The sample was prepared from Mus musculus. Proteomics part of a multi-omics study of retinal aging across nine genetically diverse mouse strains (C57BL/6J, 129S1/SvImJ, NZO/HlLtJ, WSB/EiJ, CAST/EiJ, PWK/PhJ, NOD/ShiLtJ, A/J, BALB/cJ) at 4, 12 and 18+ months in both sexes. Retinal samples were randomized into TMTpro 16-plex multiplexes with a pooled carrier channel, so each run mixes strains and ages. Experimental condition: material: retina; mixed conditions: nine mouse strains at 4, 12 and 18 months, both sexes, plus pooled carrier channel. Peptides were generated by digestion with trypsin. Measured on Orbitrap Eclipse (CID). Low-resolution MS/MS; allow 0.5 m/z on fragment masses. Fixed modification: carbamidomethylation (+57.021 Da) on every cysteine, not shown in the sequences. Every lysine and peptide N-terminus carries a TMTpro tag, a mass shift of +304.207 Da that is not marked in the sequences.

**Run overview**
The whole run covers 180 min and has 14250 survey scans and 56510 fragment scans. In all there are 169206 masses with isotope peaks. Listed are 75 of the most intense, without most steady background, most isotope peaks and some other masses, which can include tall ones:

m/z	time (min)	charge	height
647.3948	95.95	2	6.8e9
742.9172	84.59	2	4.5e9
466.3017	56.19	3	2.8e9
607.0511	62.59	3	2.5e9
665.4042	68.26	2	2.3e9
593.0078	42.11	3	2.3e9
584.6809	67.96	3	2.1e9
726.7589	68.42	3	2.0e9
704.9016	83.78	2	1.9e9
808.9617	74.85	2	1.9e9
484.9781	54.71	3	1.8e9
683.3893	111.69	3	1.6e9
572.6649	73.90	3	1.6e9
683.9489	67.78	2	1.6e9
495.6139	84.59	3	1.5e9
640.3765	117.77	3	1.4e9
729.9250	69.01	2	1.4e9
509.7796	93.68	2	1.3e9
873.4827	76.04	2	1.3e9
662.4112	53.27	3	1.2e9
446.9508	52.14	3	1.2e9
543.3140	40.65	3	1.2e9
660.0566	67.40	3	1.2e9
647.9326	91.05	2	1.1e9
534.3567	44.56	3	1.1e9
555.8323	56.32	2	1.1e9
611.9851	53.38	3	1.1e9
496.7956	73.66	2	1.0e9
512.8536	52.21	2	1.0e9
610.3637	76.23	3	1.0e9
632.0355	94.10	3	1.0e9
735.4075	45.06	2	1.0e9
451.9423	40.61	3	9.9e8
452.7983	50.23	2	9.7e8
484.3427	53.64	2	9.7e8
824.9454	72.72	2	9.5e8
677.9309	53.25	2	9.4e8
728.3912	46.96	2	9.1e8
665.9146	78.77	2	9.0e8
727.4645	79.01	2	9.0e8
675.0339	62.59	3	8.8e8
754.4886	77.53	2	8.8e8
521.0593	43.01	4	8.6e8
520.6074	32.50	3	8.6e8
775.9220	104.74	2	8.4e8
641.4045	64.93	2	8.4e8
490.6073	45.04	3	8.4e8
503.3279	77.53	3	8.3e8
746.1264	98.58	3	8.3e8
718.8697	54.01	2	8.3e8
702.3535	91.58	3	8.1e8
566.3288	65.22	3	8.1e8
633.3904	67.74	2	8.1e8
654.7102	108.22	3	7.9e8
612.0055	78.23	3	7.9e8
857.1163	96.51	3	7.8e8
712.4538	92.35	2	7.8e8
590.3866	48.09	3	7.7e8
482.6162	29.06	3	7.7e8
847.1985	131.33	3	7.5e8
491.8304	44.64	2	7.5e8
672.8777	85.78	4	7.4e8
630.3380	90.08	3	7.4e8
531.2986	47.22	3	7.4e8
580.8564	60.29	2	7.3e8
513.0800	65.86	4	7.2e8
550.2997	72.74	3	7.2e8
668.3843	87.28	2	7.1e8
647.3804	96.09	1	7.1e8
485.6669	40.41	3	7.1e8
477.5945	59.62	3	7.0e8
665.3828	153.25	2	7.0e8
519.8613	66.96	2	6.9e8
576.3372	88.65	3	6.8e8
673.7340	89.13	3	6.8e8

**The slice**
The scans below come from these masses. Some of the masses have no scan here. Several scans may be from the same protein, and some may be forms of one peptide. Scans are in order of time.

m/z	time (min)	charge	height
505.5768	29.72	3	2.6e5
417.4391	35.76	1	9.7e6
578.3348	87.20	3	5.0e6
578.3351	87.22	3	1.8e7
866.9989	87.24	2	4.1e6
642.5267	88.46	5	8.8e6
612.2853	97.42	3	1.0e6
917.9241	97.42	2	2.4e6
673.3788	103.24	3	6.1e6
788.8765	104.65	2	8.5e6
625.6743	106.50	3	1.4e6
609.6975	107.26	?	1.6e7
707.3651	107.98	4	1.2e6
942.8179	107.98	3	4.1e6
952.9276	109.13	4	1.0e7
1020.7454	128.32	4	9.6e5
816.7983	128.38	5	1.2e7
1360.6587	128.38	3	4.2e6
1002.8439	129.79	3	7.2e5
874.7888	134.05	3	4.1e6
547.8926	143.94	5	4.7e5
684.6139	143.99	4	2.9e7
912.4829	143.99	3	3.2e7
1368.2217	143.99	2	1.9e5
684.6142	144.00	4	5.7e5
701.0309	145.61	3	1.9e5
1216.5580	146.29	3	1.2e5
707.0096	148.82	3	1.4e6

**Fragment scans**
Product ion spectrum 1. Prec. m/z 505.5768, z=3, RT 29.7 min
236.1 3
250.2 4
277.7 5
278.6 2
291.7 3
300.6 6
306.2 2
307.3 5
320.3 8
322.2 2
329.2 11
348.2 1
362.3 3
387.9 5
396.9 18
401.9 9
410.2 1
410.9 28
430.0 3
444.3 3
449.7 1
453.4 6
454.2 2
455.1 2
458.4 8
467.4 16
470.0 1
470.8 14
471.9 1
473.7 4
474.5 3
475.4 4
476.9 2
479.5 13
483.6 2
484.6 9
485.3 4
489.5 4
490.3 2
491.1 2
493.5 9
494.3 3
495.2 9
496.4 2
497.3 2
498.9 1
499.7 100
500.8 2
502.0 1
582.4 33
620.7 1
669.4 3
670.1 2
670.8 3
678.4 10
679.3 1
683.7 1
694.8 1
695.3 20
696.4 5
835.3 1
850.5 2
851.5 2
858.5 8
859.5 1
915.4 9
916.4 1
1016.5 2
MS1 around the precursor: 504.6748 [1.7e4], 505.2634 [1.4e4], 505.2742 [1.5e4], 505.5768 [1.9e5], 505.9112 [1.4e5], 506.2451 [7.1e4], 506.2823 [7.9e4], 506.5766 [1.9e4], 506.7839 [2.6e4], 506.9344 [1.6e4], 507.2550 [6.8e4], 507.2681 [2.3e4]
Assignments: y3 +CCR 495.2; y5 +LS 695.3; y6 +Y 858.5; y6++ 430.0; y7 +G 915.4; y8 +T 1016.5; b1 +G 362.3; b2++ +H 250.2; b4++ +TG 329.2; b5++ +Y 410.9; b6++ +L 467.4; y5-NH3 678.4; b5-H2O++ 401.9; y7++ or b6-H2O++ 458.4; y4 or b3-H2O 582.4; precursor-H2O+++ 499.7; y5-NH3 isotope 679.3; y5 isotope 696.4; y6 isotope 859.5; y7 isotope 916.4
Assignment: GHTGYLSCCR
Assignment confidence: 0.99
Alternatives: none

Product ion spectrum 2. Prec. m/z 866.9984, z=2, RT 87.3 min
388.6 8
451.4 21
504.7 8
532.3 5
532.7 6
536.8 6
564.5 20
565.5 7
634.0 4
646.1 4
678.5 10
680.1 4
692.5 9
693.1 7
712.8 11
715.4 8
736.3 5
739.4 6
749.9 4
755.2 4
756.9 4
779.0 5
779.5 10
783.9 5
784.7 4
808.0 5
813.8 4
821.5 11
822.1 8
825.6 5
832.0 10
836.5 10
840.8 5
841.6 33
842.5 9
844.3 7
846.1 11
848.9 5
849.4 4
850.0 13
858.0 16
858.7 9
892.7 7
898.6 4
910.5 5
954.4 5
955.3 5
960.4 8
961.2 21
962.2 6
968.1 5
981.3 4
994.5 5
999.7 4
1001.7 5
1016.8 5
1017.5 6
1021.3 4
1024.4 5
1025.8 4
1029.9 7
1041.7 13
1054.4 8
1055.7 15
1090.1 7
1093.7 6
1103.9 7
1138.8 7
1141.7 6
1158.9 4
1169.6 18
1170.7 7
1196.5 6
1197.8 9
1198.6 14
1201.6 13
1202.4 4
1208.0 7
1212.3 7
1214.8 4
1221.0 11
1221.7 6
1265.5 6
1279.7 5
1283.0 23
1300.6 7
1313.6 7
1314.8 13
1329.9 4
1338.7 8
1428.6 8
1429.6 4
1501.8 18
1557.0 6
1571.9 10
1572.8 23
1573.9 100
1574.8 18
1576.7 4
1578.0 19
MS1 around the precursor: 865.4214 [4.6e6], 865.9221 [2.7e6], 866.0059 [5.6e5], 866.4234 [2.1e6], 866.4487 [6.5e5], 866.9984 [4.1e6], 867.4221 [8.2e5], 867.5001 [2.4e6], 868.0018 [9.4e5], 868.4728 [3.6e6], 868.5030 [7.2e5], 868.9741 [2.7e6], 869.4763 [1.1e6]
Assignments: y1 +K 451.4; y2 +L 564.5; y3 +N 678.5; y4 +Y 841.6; y6 +SI 1041.7; y7 +C 1201.6; y8 +I 1314.8; b2 +NI 532.3; b3 +C 692.5; b4 +S 779.5; b5 +I 892.7; b6 +Y 1055.7; b7 +N 1169.6; b8 +L 1283.0; a7 1141.7; precursor-H2O++ 858.0; y2 isotope 565.5; y4 isotope 842.5; b7 isotope 1170.7
Assignment: NICSIYNLK
Assignment confidence: 0.99
Alternatives: none

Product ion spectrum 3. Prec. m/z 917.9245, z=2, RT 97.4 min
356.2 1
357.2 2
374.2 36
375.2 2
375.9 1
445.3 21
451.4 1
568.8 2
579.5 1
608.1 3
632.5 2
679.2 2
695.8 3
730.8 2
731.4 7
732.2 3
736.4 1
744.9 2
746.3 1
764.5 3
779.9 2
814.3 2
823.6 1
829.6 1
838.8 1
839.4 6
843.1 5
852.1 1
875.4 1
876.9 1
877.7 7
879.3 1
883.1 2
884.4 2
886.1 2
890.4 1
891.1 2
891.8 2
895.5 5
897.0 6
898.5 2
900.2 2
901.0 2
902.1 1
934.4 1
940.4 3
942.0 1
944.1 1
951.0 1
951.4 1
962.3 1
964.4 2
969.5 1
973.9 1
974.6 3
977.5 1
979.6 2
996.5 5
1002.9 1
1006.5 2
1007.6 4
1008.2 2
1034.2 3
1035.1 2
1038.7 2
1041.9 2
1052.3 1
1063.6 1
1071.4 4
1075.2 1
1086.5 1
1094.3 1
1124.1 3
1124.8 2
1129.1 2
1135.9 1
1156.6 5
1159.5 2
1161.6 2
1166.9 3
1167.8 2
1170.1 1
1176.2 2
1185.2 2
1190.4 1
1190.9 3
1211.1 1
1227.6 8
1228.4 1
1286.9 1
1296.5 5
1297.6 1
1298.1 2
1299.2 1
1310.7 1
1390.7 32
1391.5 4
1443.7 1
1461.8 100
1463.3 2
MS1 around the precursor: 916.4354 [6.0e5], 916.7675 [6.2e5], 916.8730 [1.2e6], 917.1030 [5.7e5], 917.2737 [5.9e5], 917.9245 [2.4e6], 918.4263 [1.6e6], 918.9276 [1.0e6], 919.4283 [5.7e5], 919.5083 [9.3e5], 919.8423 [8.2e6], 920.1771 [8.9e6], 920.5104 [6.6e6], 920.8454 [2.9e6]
Assignments: y4 374.2; y5 +A 445.3; y7 +AY 679.2; y8 +C 839.4; y9 +T 940.4; y10 +M 1071.4; b4 764.5; b5 +M 895.5; b6 +T 996.5; b7 +C 1156.6; b8 +A 1227.6; b9 +Y 1390.7; b10 +A 1461.8; y4 isotope 375.2; b8 isotope 1228.4; b9 isotope 1391.5
Assignment: SSWVMTCAYAPSGN
Assignment confidence: 0.99
Alternatives: none

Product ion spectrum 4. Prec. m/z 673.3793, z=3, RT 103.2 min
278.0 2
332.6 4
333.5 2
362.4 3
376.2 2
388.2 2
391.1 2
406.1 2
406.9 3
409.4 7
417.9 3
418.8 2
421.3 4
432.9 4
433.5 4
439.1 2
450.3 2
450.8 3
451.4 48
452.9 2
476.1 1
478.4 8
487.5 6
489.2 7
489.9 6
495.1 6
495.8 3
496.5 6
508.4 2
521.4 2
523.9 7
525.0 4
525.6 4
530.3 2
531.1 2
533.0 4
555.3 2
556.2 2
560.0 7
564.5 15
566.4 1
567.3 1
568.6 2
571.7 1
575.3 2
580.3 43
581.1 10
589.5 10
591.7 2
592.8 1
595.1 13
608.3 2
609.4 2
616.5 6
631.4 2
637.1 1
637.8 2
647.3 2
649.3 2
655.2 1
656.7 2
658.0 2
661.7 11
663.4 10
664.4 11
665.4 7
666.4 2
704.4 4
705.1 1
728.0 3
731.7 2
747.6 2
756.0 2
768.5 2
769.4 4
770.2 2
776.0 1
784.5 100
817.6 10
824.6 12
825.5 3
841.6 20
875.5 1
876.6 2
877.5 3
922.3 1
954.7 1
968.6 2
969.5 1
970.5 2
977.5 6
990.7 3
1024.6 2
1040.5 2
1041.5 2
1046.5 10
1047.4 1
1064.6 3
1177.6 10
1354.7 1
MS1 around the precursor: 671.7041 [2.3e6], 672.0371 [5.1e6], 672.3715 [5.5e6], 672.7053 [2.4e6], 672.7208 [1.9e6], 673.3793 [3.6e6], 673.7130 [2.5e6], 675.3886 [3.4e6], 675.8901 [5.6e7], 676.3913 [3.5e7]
Against scan 2, this peptide measures about 285.13 Da heavier. The peaks in common include that scan's y1, y2 and y4. Shifted by that mass: that scan's b2 to 817.6 (b5 here), b3 to 977.5 (b6 here), b4 to 1064.6 (b7 here), b5 to 1177.6 (b8 here).
Assignments: y1 +K 451.4; y2 +L 564.5; y4 +YN 841.6; y4++ 421.3; y8++ 658.0; b1 +G 362.4; b4 +LDN 704.4; b5 +I 817.6; b6 +C 977.5; b7 +S 1064.6; b7++ 533.0; b8 +I 1177.6; b8++ 589.5; b10++ +YN 728.0; b11++ +L 784.5; y1-H2O 433.5; y4-NH3 824.6; b7-H2O 1046.5; b8-H2O++ 580.3; y4-NH3 isotope 825.5; b7-H2O isotope 1047.4
Assignment: GLDNICSIYNLK
Assignment confidence: 0.99
Alternatives: none

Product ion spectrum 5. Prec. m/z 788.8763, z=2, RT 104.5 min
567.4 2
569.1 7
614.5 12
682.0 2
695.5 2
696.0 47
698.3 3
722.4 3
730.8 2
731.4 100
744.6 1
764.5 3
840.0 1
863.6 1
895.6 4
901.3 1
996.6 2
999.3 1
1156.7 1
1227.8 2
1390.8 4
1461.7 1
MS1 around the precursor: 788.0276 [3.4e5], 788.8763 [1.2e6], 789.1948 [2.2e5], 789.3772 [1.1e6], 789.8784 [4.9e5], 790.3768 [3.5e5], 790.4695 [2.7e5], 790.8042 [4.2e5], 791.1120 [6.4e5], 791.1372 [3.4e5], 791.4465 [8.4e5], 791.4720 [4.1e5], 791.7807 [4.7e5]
Relative to scan 3, this peptide measures about 258.10 Da lighter. Recurring here: scan 3's b4, b5, b6, b7, b8, b9 and b10.
Assignments: b4 764.5; b5 +M 895.6; b6 +T 996.6; b7 +C 1156.7; b8 +A 1227.8; b8++ 614.5; b9 +Y 1390.8; b10 +A 1461.7
Assignment: SSWVMTCAYAP
Assignment confidence: 0.90
Alternatives: none

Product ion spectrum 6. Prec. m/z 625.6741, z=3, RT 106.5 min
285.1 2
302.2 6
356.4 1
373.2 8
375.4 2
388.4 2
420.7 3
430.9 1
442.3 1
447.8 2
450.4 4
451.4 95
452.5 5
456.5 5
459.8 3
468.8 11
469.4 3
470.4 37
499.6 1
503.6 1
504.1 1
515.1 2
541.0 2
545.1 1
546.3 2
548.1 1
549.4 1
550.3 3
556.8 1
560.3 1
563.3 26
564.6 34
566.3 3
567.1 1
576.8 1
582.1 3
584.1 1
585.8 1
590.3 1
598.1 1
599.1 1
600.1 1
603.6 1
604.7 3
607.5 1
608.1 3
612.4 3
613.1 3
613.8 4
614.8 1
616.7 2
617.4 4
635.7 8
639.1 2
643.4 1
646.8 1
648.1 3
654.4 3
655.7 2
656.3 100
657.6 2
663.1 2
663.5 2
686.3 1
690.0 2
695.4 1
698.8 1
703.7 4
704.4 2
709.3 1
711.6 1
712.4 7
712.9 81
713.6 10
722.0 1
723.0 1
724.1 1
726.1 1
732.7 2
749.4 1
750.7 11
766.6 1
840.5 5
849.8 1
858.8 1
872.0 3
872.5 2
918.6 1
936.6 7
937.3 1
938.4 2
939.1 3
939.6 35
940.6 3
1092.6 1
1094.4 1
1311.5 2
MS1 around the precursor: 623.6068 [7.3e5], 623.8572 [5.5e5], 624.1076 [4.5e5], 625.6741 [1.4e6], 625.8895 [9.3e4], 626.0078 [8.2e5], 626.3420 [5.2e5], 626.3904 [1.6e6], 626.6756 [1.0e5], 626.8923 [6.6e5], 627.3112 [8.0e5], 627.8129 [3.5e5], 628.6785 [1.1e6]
Assignments: y1 +K 451.4; y2 +L 564.6; y3 +A 635.7; y4 +D 750.7; y5 +W 936.6; y5++ 468.8; y8++ +CNV 655.7; b4 840.5; b5 +V 939.6; b5++ 470.4; b6++ +W 563.3; b8++ +DA 656.3; y4-H2O 732.7; b5 isotope 940.6
Assignment: FNCNVWDALK
Assignment confidence: 0.99
Alternatives: none

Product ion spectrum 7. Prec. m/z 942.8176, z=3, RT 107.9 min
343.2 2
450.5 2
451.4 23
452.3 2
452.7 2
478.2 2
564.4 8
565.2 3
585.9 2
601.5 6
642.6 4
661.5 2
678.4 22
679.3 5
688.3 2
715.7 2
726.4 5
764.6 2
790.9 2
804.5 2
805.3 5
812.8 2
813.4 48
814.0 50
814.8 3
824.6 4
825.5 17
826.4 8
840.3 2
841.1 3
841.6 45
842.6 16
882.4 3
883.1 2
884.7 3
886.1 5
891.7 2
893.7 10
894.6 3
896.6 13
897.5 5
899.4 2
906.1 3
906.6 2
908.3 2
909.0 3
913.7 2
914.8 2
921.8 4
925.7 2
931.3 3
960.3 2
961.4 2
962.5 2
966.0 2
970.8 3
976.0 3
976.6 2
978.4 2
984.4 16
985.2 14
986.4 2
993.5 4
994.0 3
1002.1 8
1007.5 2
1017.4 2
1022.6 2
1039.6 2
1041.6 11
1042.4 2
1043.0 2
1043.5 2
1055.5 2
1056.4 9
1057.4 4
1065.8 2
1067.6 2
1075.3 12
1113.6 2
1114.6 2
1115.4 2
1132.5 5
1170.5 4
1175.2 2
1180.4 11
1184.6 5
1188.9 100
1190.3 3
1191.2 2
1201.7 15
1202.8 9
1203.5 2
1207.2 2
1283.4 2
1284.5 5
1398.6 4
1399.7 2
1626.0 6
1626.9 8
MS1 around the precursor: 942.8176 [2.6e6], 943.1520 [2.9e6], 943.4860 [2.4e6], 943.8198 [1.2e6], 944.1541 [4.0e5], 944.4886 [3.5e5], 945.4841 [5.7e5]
Relative to scan 4, the neutral mass is about 808.31 Da heavier. The peaks in common include that scan's y1, y2 and y4. Moved by the same mass, divided by the ion's charge: that scan's b1 to 1170.5 (b9 here), b5 to 1626.0 (b13 here), b11++ to 1188.9 (b19++ here).
Assignments: y1 +K 451.4; y2 +L 564.4; y3 +N 678.4; y4 +Y 841.6; y6 +SI 1041.6; y7 +C 1201.7; y7++ 601.5; y13++ 886.1; y14++ +C 966.0; b4 726.4; b5 +V 825.5; b6 +A 896.6; b7 +C 1056.4; b9 +GG 1170.5; b11 +LD 1398.6; b13 +NI 1626.0; b13++ 813.4; b14++ +C 893.7; b17++ +SIY 1075.3; b19++ +NL 1188.9; y4-NH3 824.6; y7-NH3 1184.6; b13-H2O++ 804.5; b16-H2O++ 984.4; y1 isotope 452.3; y2 isotope 565.2; y3 isotope 679.3; b5 isotope 826.4; y4 isotope 842.6; b6 isotope 897.5; b7 isotope 1057.4; y7 isotope 1202.8; b11 isotope 1399.7
Assignment: SGNYVACGGLDNICSIYNLK
Assignment confidence: 0.99
Alternatives: none

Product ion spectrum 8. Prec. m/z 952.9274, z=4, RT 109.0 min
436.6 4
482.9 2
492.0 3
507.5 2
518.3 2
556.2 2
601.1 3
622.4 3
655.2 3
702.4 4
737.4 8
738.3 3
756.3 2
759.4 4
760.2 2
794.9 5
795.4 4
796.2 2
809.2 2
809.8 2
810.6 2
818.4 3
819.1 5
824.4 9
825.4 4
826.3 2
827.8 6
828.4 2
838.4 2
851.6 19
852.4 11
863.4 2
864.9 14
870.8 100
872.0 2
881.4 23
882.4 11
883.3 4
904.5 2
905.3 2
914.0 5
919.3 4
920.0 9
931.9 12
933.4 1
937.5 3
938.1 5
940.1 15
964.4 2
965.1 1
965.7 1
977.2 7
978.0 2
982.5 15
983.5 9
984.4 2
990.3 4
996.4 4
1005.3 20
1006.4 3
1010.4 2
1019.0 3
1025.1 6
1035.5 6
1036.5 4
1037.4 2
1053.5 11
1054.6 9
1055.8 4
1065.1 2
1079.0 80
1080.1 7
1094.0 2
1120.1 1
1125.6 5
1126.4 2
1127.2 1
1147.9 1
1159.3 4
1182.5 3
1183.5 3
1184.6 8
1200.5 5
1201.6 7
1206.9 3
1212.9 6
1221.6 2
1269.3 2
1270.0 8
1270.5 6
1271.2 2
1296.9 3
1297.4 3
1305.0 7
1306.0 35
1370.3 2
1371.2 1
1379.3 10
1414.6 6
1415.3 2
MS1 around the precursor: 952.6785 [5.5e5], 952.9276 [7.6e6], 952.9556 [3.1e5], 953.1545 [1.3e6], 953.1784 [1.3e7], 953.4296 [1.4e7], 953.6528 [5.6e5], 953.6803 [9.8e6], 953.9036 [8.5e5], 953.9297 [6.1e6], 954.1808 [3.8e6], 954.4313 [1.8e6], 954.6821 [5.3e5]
Assignments: y5 622.4; y6 +D 737.4; y7 +S 824.4; y8 +G 881.4; y9 +T 982.5; y10 +A 1053.5; y11 +F 1200.5; b13++ 851.6; b14++ +C 931.9; b15++ +F 1005.3; y8-H2O 863.4; y10-H2O 1035.5; y6 isotope 738.3; y7 isotope 825.4; y8 isotope 882.4; y9 isotope 983.5
Assignment: QTFTGHESDIN[-17.0265]AICFFPNGNAFATGSDDATCR
Assignment confidence: 0.30
Alternatives: Q[-17.0265]TFTGHESDINAICFFPNGNAFATGSDDATCR - 0.20
Same sequence; the site is what is uncertain.

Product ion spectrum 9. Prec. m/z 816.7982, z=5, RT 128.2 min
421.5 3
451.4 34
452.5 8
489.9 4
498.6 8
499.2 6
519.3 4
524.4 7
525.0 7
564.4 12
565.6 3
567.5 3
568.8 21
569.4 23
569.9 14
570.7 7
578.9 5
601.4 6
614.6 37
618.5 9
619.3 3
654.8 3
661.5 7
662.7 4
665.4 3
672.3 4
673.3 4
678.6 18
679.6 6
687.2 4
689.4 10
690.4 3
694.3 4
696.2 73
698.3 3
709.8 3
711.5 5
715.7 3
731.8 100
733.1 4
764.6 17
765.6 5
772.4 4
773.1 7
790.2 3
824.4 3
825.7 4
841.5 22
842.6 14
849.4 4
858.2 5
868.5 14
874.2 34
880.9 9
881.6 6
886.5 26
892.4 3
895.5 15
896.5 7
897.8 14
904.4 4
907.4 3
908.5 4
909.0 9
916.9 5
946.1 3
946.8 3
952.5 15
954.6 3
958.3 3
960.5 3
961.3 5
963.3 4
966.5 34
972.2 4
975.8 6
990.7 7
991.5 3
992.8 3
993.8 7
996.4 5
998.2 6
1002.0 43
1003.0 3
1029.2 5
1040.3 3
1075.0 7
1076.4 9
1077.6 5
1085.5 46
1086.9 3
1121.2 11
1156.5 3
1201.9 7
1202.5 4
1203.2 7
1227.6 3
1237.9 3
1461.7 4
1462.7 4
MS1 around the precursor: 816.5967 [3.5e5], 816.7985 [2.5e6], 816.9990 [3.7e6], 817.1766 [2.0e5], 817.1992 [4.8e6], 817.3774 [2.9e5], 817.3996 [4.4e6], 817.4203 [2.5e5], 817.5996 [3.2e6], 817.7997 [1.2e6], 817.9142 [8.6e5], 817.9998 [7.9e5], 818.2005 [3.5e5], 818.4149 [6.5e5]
Relative to scan 7, this peptide measures about 1253.52 Da heavier. The peaks in common include scan 7's y1, y2, y3, y4 and y7.
Assignments: y1 +K 451.4; y2 +L 564.4; y3 +N 678.6; y4 +Y 841.5; y5 +I 954.6; y7 +CS 1201.9; y14++ 966.5; y15++ +A 1002.0; b3 +SSW 665.4; b4 +V 764.6; b5 +M 895.5; b7 +TC 1156.5; b8 +A 1227.6; b8++ 614.6; b9++ +Y 696.2; b10 +A 1461.7; b14++ 909.0; y1 isotope 452.5; y3 isotope 679.6; b4 isotope 765.6; y4 isotope 842.6; b5 isotope 896.5
Assignment: SSWVMTCAYAPSGNYVACGGLDNICSIYNLK
Assignment confidence: 0.99
Alternatives: none

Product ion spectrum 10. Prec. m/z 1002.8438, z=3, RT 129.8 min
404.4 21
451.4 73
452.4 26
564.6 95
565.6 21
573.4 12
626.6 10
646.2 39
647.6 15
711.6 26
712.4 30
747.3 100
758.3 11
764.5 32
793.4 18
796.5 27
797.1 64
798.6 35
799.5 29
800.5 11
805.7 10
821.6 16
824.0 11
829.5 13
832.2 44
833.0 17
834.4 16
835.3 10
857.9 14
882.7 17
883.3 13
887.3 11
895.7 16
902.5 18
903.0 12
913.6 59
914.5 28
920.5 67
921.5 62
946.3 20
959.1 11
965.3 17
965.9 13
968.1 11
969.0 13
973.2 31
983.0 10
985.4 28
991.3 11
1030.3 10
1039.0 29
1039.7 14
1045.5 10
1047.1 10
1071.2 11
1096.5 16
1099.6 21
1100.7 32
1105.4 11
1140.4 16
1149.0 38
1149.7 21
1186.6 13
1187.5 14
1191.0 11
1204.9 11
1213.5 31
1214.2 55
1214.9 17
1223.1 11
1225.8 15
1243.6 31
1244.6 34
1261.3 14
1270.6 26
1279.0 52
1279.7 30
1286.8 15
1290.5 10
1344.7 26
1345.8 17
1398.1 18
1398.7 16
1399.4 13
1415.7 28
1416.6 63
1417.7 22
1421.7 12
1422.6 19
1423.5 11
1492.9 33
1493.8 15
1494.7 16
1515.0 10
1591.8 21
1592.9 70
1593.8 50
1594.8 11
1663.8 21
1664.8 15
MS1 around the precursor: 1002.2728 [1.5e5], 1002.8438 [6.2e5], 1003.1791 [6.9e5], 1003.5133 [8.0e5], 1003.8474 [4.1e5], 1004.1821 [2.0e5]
Assignments: y1 +K 451.4; y2 +L 564.6; y4 +SF 798.6; y5 +D 913.6; y6 +W 1099.6; y7 +S 1186.6; y8 +G 1243.6; y9 +T 1344.7; y10 +A 1415.7; y11 +V 1515.0; y11++ 758.3; b1 +V 404.4; b4 +SCL 764.5; b5 +G 821.6; b6 +V 920.5; b10 1290.5; b11 +M 1421.7; b12 +A 1492.9; b12++ 747.3; b13 +V 1591.8; b13++ 796.5; b14++ +A 832.2; b15++ +T 882.7; b20++ 1149.0; b22++ +FL 1279.0; y10-NH3 1398.7; b8-H2O 1100.7; y3 or b11++ 711.6; y1 isotope 452.4; y2 isotope 565.6; y5 isotope 914.5; y9 isotope 1345.8; b12 isotope 1493.8
Assignment: VSCLGVT[-18.0106]DDGMAVATGSWDSFLK
Assignment confidence: 0.40
Alternatives: VSCLGVTD[-18.0106]DGMAVATGSWDSFLK - 0.25; VSCLGVTDD[-18.0106]GMAVATGSWDSFLK - 0.20
Same sequence; the site is what is uncertain.

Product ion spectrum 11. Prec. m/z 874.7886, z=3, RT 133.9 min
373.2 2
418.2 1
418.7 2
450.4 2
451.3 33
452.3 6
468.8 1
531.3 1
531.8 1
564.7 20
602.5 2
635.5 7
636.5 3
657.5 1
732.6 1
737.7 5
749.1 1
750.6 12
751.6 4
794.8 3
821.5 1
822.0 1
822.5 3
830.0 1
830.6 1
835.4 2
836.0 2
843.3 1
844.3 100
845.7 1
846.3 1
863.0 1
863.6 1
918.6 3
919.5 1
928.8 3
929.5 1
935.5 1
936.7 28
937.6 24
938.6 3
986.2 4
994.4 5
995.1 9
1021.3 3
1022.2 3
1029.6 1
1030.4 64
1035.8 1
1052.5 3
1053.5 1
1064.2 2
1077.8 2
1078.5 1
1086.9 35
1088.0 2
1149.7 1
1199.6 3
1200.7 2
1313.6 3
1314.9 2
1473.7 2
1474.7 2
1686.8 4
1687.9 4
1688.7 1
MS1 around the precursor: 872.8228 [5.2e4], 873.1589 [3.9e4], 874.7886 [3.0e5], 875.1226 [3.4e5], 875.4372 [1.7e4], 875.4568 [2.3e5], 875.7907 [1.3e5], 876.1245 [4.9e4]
Compared with scan 6, the neutral mass is about 747.34 Da heavier. Recurring here: scan 6's y1, y3, y4 and y5. Shifted by that mass, divided by the ion's charge: scan 6's b5 to 1686.8 (b12 here), b5++ to 844.3 (b12++ here), b8++ to 1030.4 (b15++ here).
Assignments: y1 +K 451.3; y3 +AL 635.5; y4 +D 750.6; y5 +W 936.7; b3 +LLA 602.5; b5 +GY 822.5; b7 +DD 1052.5; b8 +F 1199.6; b9 +N 1313.6; b12 +CNV 1686.8; b12++ 844.3; b14++ +WD 994.4; b15++ +A 1030.4; b16++ +L 1086.9; y5-H2O 918.6; y1 isotope 452.3; y3 isotope 636.5; y4 isotope 751.6; b7 isotope 1053.5; b8 isotope 1200.7; b12 isotope 1687.9
Assignment: LLAGYDDFNCNVWDALK
Assignment confidence: 0.99
Alternatives: none

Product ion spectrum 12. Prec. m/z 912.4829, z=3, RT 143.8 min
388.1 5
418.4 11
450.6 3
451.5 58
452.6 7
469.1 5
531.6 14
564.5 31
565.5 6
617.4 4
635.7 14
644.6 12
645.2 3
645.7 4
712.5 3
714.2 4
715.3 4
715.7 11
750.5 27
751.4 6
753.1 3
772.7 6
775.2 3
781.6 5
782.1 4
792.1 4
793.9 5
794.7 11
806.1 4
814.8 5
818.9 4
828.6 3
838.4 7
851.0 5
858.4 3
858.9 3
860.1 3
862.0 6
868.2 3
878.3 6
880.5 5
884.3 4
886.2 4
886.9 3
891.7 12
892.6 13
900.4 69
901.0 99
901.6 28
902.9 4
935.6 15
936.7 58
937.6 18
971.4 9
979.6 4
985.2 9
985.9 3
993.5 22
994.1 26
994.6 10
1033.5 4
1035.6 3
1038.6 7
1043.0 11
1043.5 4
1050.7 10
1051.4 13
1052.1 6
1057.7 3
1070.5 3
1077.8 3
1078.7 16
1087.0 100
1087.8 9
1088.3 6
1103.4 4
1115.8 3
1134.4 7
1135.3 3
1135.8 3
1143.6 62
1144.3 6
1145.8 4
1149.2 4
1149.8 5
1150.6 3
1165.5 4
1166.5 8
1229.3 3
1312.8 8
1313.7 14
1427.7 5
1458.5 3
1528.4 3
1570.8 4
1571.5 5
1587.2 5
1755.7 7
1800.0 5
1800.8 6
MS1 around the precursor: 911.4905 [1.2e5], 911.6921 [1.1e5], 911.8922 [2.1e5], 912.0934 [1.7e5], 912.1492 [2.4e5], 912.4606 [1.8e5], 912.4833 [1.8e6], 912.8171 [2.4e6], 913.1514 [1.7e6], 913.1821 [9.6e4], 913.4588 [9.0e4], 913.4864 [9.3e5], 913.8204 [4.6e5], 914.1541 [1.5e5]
Compared with scan 11, this peptide measures about 113.08 Da heavier. Shared peaks include that scan's y1, y3, y4 and y5. Shifted by that mass, divided by the ion's charge: scan 11's b3 to 715.7 (b4 here), b5 to 935.6 (b6 here), b8 to 1312.8 (b9 here), b12 to 1800.0 (b13 here), b12++ to 900.4 (b13++ here).
Assignments: y1 +K 451.5; y2 +L 564.5; y3 +A 635.7; y4 +D 750.5; y5 +W 936.7; y6 +V 1035.6; y7 +N 1149.8; y9++ +NC 712.5; y10 +F 1570.8; y12 +DD 1800.8; b1 +L 418.4; b2 +L 531.6; b3 +L 644.6; b4 +A 715.7; b5 +G 772.7; b6 +Y 935.6; b7 +D 1050.7; b9 +DF 1312.8; b10++ +N 714.2; b12++ +CN 851.0; b13 +V 1800.0; b13++ 900.4; b14++ +W 993.5; b15++ +D 1051.4; b16++ +A 1087.0; b13-H2O++ 891.7; y1 isotope 452.6; y2 isotope 565.5; y4 isotope 751.4; y5 isotope 937.6
Assignment: LLLAGYDDFNCNVWDALK
Assignment confidence: 0.99
Alternatives: none

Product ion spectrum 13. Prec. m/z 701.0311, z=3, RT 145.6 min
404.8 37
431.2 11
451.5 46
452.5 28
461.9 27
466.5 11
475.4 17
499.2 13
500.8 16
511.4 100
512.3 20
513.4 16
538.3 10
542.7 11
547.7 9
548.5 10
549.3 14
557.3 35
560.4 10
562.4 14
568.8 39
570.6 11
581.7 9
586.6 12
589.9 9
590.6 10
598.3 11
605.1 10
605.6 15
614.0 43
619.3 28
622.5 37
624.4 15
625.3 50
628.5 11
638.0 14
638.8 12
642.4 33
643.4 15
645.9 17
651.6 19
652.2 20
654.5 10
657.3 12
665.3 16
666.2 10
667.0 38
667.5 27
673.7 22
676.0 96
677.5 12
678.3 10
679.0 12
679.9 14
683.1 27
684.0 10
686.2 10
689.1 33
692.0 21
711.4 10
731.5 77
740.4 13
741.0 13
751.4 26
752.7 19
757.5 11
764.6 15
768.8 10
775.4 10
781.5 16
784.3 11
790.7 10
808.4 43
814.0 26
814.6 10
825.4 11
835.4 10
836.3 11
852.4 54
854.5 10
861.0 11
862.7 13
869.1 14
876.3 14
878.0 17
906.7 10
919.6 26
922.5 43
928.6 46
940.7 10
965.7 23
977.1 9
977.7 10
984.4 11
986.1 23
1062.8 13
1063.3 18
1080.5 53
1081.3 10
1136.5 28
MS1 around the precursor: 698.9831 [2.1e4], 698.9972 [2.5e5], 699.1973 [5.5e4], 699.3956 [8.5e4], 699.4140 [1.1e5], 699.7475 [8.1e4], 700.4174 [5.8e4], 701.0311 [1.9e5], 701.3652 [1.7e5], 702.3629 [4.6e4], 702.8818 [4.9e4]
Assignments: y5 622.5; y6 +E 751.4; y7 +T 852.4; y9 +DL 1080.5; b3 +FDG 624.4; b5 +AL 808.4; b6 +N 922.5; b8 +VD 1136.5; b8++ 568.8; b9++ +L 625.3; b10++ +T 676.0; b11++ +E 740.4; b12++ +F 814.0; b13++ +Q 878.0; b14++ +T 928.6; y7-NH3 835.4; b2-H2O 549.3; b10-H2O++ 667.0; b11-H2O++ 731.5
Assignment: FDGALNVDLTEFQTNL
Assignment confidence: 0.99
Alternatives: none

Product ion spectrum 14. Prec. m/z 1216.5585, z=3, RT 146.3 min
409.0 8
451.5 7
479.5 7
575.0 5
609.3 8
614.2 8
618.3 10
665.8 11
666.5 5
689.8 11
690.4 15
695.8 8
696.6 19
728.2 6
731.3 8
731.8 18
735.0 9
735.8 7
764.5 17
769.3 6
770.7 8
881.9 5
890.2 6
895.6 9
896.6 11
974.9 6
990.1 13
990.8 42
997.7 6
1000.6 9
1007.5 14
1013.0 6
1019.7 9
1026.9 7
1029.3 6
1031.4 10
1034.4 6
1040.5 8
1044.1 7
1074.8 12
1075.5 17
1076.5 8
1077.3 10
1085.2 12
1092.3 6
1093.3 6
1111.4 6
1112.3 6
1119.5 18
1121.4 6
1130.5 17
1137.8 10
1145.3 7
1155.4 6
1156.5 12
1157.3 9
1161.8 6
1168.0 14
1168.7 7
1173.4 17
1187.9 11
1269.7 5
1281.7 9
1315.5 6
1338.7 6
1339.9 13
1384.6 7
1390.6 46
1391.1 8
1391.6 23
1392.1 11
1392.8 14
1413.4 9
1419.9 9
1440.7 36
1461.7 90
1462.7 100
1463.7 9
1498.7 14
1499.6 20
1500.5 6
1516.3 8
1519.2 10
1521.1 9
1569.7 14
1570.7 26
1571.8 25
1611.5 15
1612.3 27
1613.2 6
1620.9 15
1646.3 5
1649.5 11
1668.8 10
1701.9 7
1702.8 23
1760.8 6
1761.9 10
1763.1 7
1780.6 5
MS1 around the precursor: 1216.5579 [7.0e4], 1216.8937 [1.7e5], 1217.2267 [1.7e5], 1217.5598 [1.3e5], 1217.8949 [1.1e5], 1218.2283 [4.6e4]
Against scan 9, this peptide measures about 432.30 Da lighter. Recurring here: that scan's b4, b5, b7 and b10. Shifted by that mass: scan 9's y7 to 769.3 (y6 here).
Assignments: y5 609.3; y6 +C 769.3; y9 +DNI 1111.4; y11 +GL 1281.7; y12 +G 1338.7; y13 +C 1498.7; y14 +A 1569.7; y15 +V 1668.8; b4 764.5; b5 +M 895.6; b7 +TC 1156.5; b9 +AY 1390.6; b10 +A 1461.7; b13 +PSG 1702.8; b15++ +NY 990.8; b17++ +VA 1075.5; b28++ 1701.9; b27-H2O++ 1611.5; b7 isotope 1157.3; b10 isotope 1462.7
Assignment: SSWVMTCAYAPSGNYVACGGLDNICSIYNL
Assignment confidence: 0.99
Alternatives: none

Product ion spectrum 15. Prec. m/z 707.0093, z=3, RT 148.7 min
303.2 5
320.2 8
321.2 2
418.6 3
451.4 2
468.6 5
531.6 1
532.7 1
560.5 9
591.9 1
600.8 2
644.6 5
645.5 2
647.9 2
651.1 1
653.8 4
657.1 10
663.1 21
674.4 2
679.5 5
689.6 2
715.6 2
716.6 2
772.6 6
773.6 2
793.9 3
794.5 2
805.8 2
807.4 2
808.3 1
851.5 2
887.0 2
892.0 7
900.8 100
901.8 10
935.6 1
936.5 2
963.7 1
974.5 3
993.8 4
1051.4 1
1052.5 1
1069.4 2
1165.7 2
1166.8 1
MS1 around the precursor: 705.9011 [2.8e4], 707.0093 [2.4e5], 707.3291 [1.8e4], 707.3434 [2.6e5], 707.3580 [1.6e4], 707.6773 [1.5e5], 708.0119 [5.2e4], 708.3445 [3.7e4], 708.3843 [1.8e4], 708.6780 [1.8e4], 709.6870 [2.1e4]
Against scan 12, the neutral mass is about 616.42 Da lighter. The peaks in common include scan 12's b1, b3, b4, b5, b13++ and b14++. Moved by the same mass: scan 12's y5 to 320.2 (y2 here).
Assignments: y2 +WD 320.2; y6 807.4; b1 +L 418.6; b3 +LL 644.6; b4 +A 715.6; b5 +G 772.6; b8 +YDD 1165.7; b9++ +F 657.1; b11++ +NC 793.9; b13++ +NV 900.8; b14++ +W 993.8; y7-H2O 936.5; b9-H2O++ 647.9; b3 isotope 645.5; b5 isotope 773.6; y6 isotope 808.3; b8 isotope 1166.8
Assignment: LLLAGYDDFNCNVWD
Assignment confidence: 0.90
Alternatives: none

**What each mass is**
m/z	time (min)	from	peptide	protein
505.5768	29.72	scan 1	GHTGYLSCCR	Gnb1 (or a close relative)
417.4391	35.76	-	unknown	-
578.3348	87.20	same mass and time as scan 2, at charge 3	NICSIYNLK	Gnb1 (or a close relative)
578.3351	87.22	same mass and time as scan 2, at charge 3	NICSIYNLK	Gnb1 (or a close relative)
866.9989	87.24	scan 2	NICSIYNLK	Gnb1 (or a close relative)
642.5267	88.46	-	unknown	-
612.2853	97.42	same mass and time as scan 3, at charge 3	SSWVMTCAYAPSGN	Gnb1 (or a close relative)
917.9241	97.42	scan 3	SSWVMTCAYAPSGN	Gnb1 (or a close relative)
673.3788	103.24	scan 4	GLDNICSIYNLK	Gnb1 (or a close relative)
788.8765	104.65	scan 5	SSWVMTCAYAP	Gnb1 (or a close relative)
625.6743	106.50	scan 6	FNCNVWDALK	Gnb1
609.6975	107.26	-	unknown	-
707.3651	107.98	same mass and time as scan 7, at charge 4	SGNYVACGGLDNICSIYNLK	Gnb1 (or a close relative)
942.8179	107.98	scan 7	SGNYVACGGLDNICSIYNLK	Gnb1 (or a close relative)
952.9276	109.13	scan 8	QTFTGHESDIN[-17.0265]AICFFPNGNAFATGSDDATCR (only a guess)	Gnb1, if the peptide is right
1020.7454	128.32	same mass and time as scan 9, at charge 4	SSWVMTCAYAPSGNYVACGGLDNICSIYNLK	Gnb1 (or a close relative)
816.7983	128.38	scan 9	SSWVMTCAYAPSGNYVACGGLDNICSIYNLK	Gnb1 (or a close relative)
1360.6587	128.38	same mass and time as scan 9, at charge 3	SSWVMTCAYAPSGNYVACGGLDNICSIYNLK	Gnb1 (or a close relative)
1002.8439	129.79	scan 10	VSCLGVT[-18.0106]DDGMAVATGSWDSFLK (site uncertain)	Gnb1 (or a close relative)
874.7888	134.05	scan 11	LLAGYDDFNCNVWDALK	Gnb1
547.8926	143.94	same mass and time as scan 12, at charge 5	LLLAGYDDFNCNVWDALK	Gnb1
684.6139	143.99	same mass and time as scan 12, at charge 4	LLLAGYDDFNCNVWDALK	Gnb1
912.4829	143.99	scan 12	LLLAGYDDFNCNVWDALK	Gnb1
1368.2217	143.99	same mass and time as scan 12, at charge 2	LLLAGYDDFNCNVWDALK	Gnb1
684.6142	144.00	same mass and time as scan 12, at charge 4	LLLAGYDDFNCNVWDALK	Gnb1
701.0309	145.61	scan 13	FDGALNVDLTEFQTNL	Tuba1a (or a close relative)
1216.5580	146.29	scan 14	SSWVMTCAYAPSGNYVACGGLDNICSIYNL	Gnb1 (or a close relative)
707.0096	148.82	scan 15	LLLAGYDDFNCNVWD	Gnb1

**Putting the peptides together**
- Scans 1, 2, 3, 4, 5, 6, 7, 9, 10, 11, 12, 14 and 15: 13 peptides of Guanine nucleotide-binding protein G(I)/G(S)/G(T) subunit beta-1 (Gnb1, P62874). These scans cover residues 97-127, 141-150, 284-301 and 315-337 of its 340 residues. 9 of the peptides could also come from a close relative. Scan 8 may belong here too.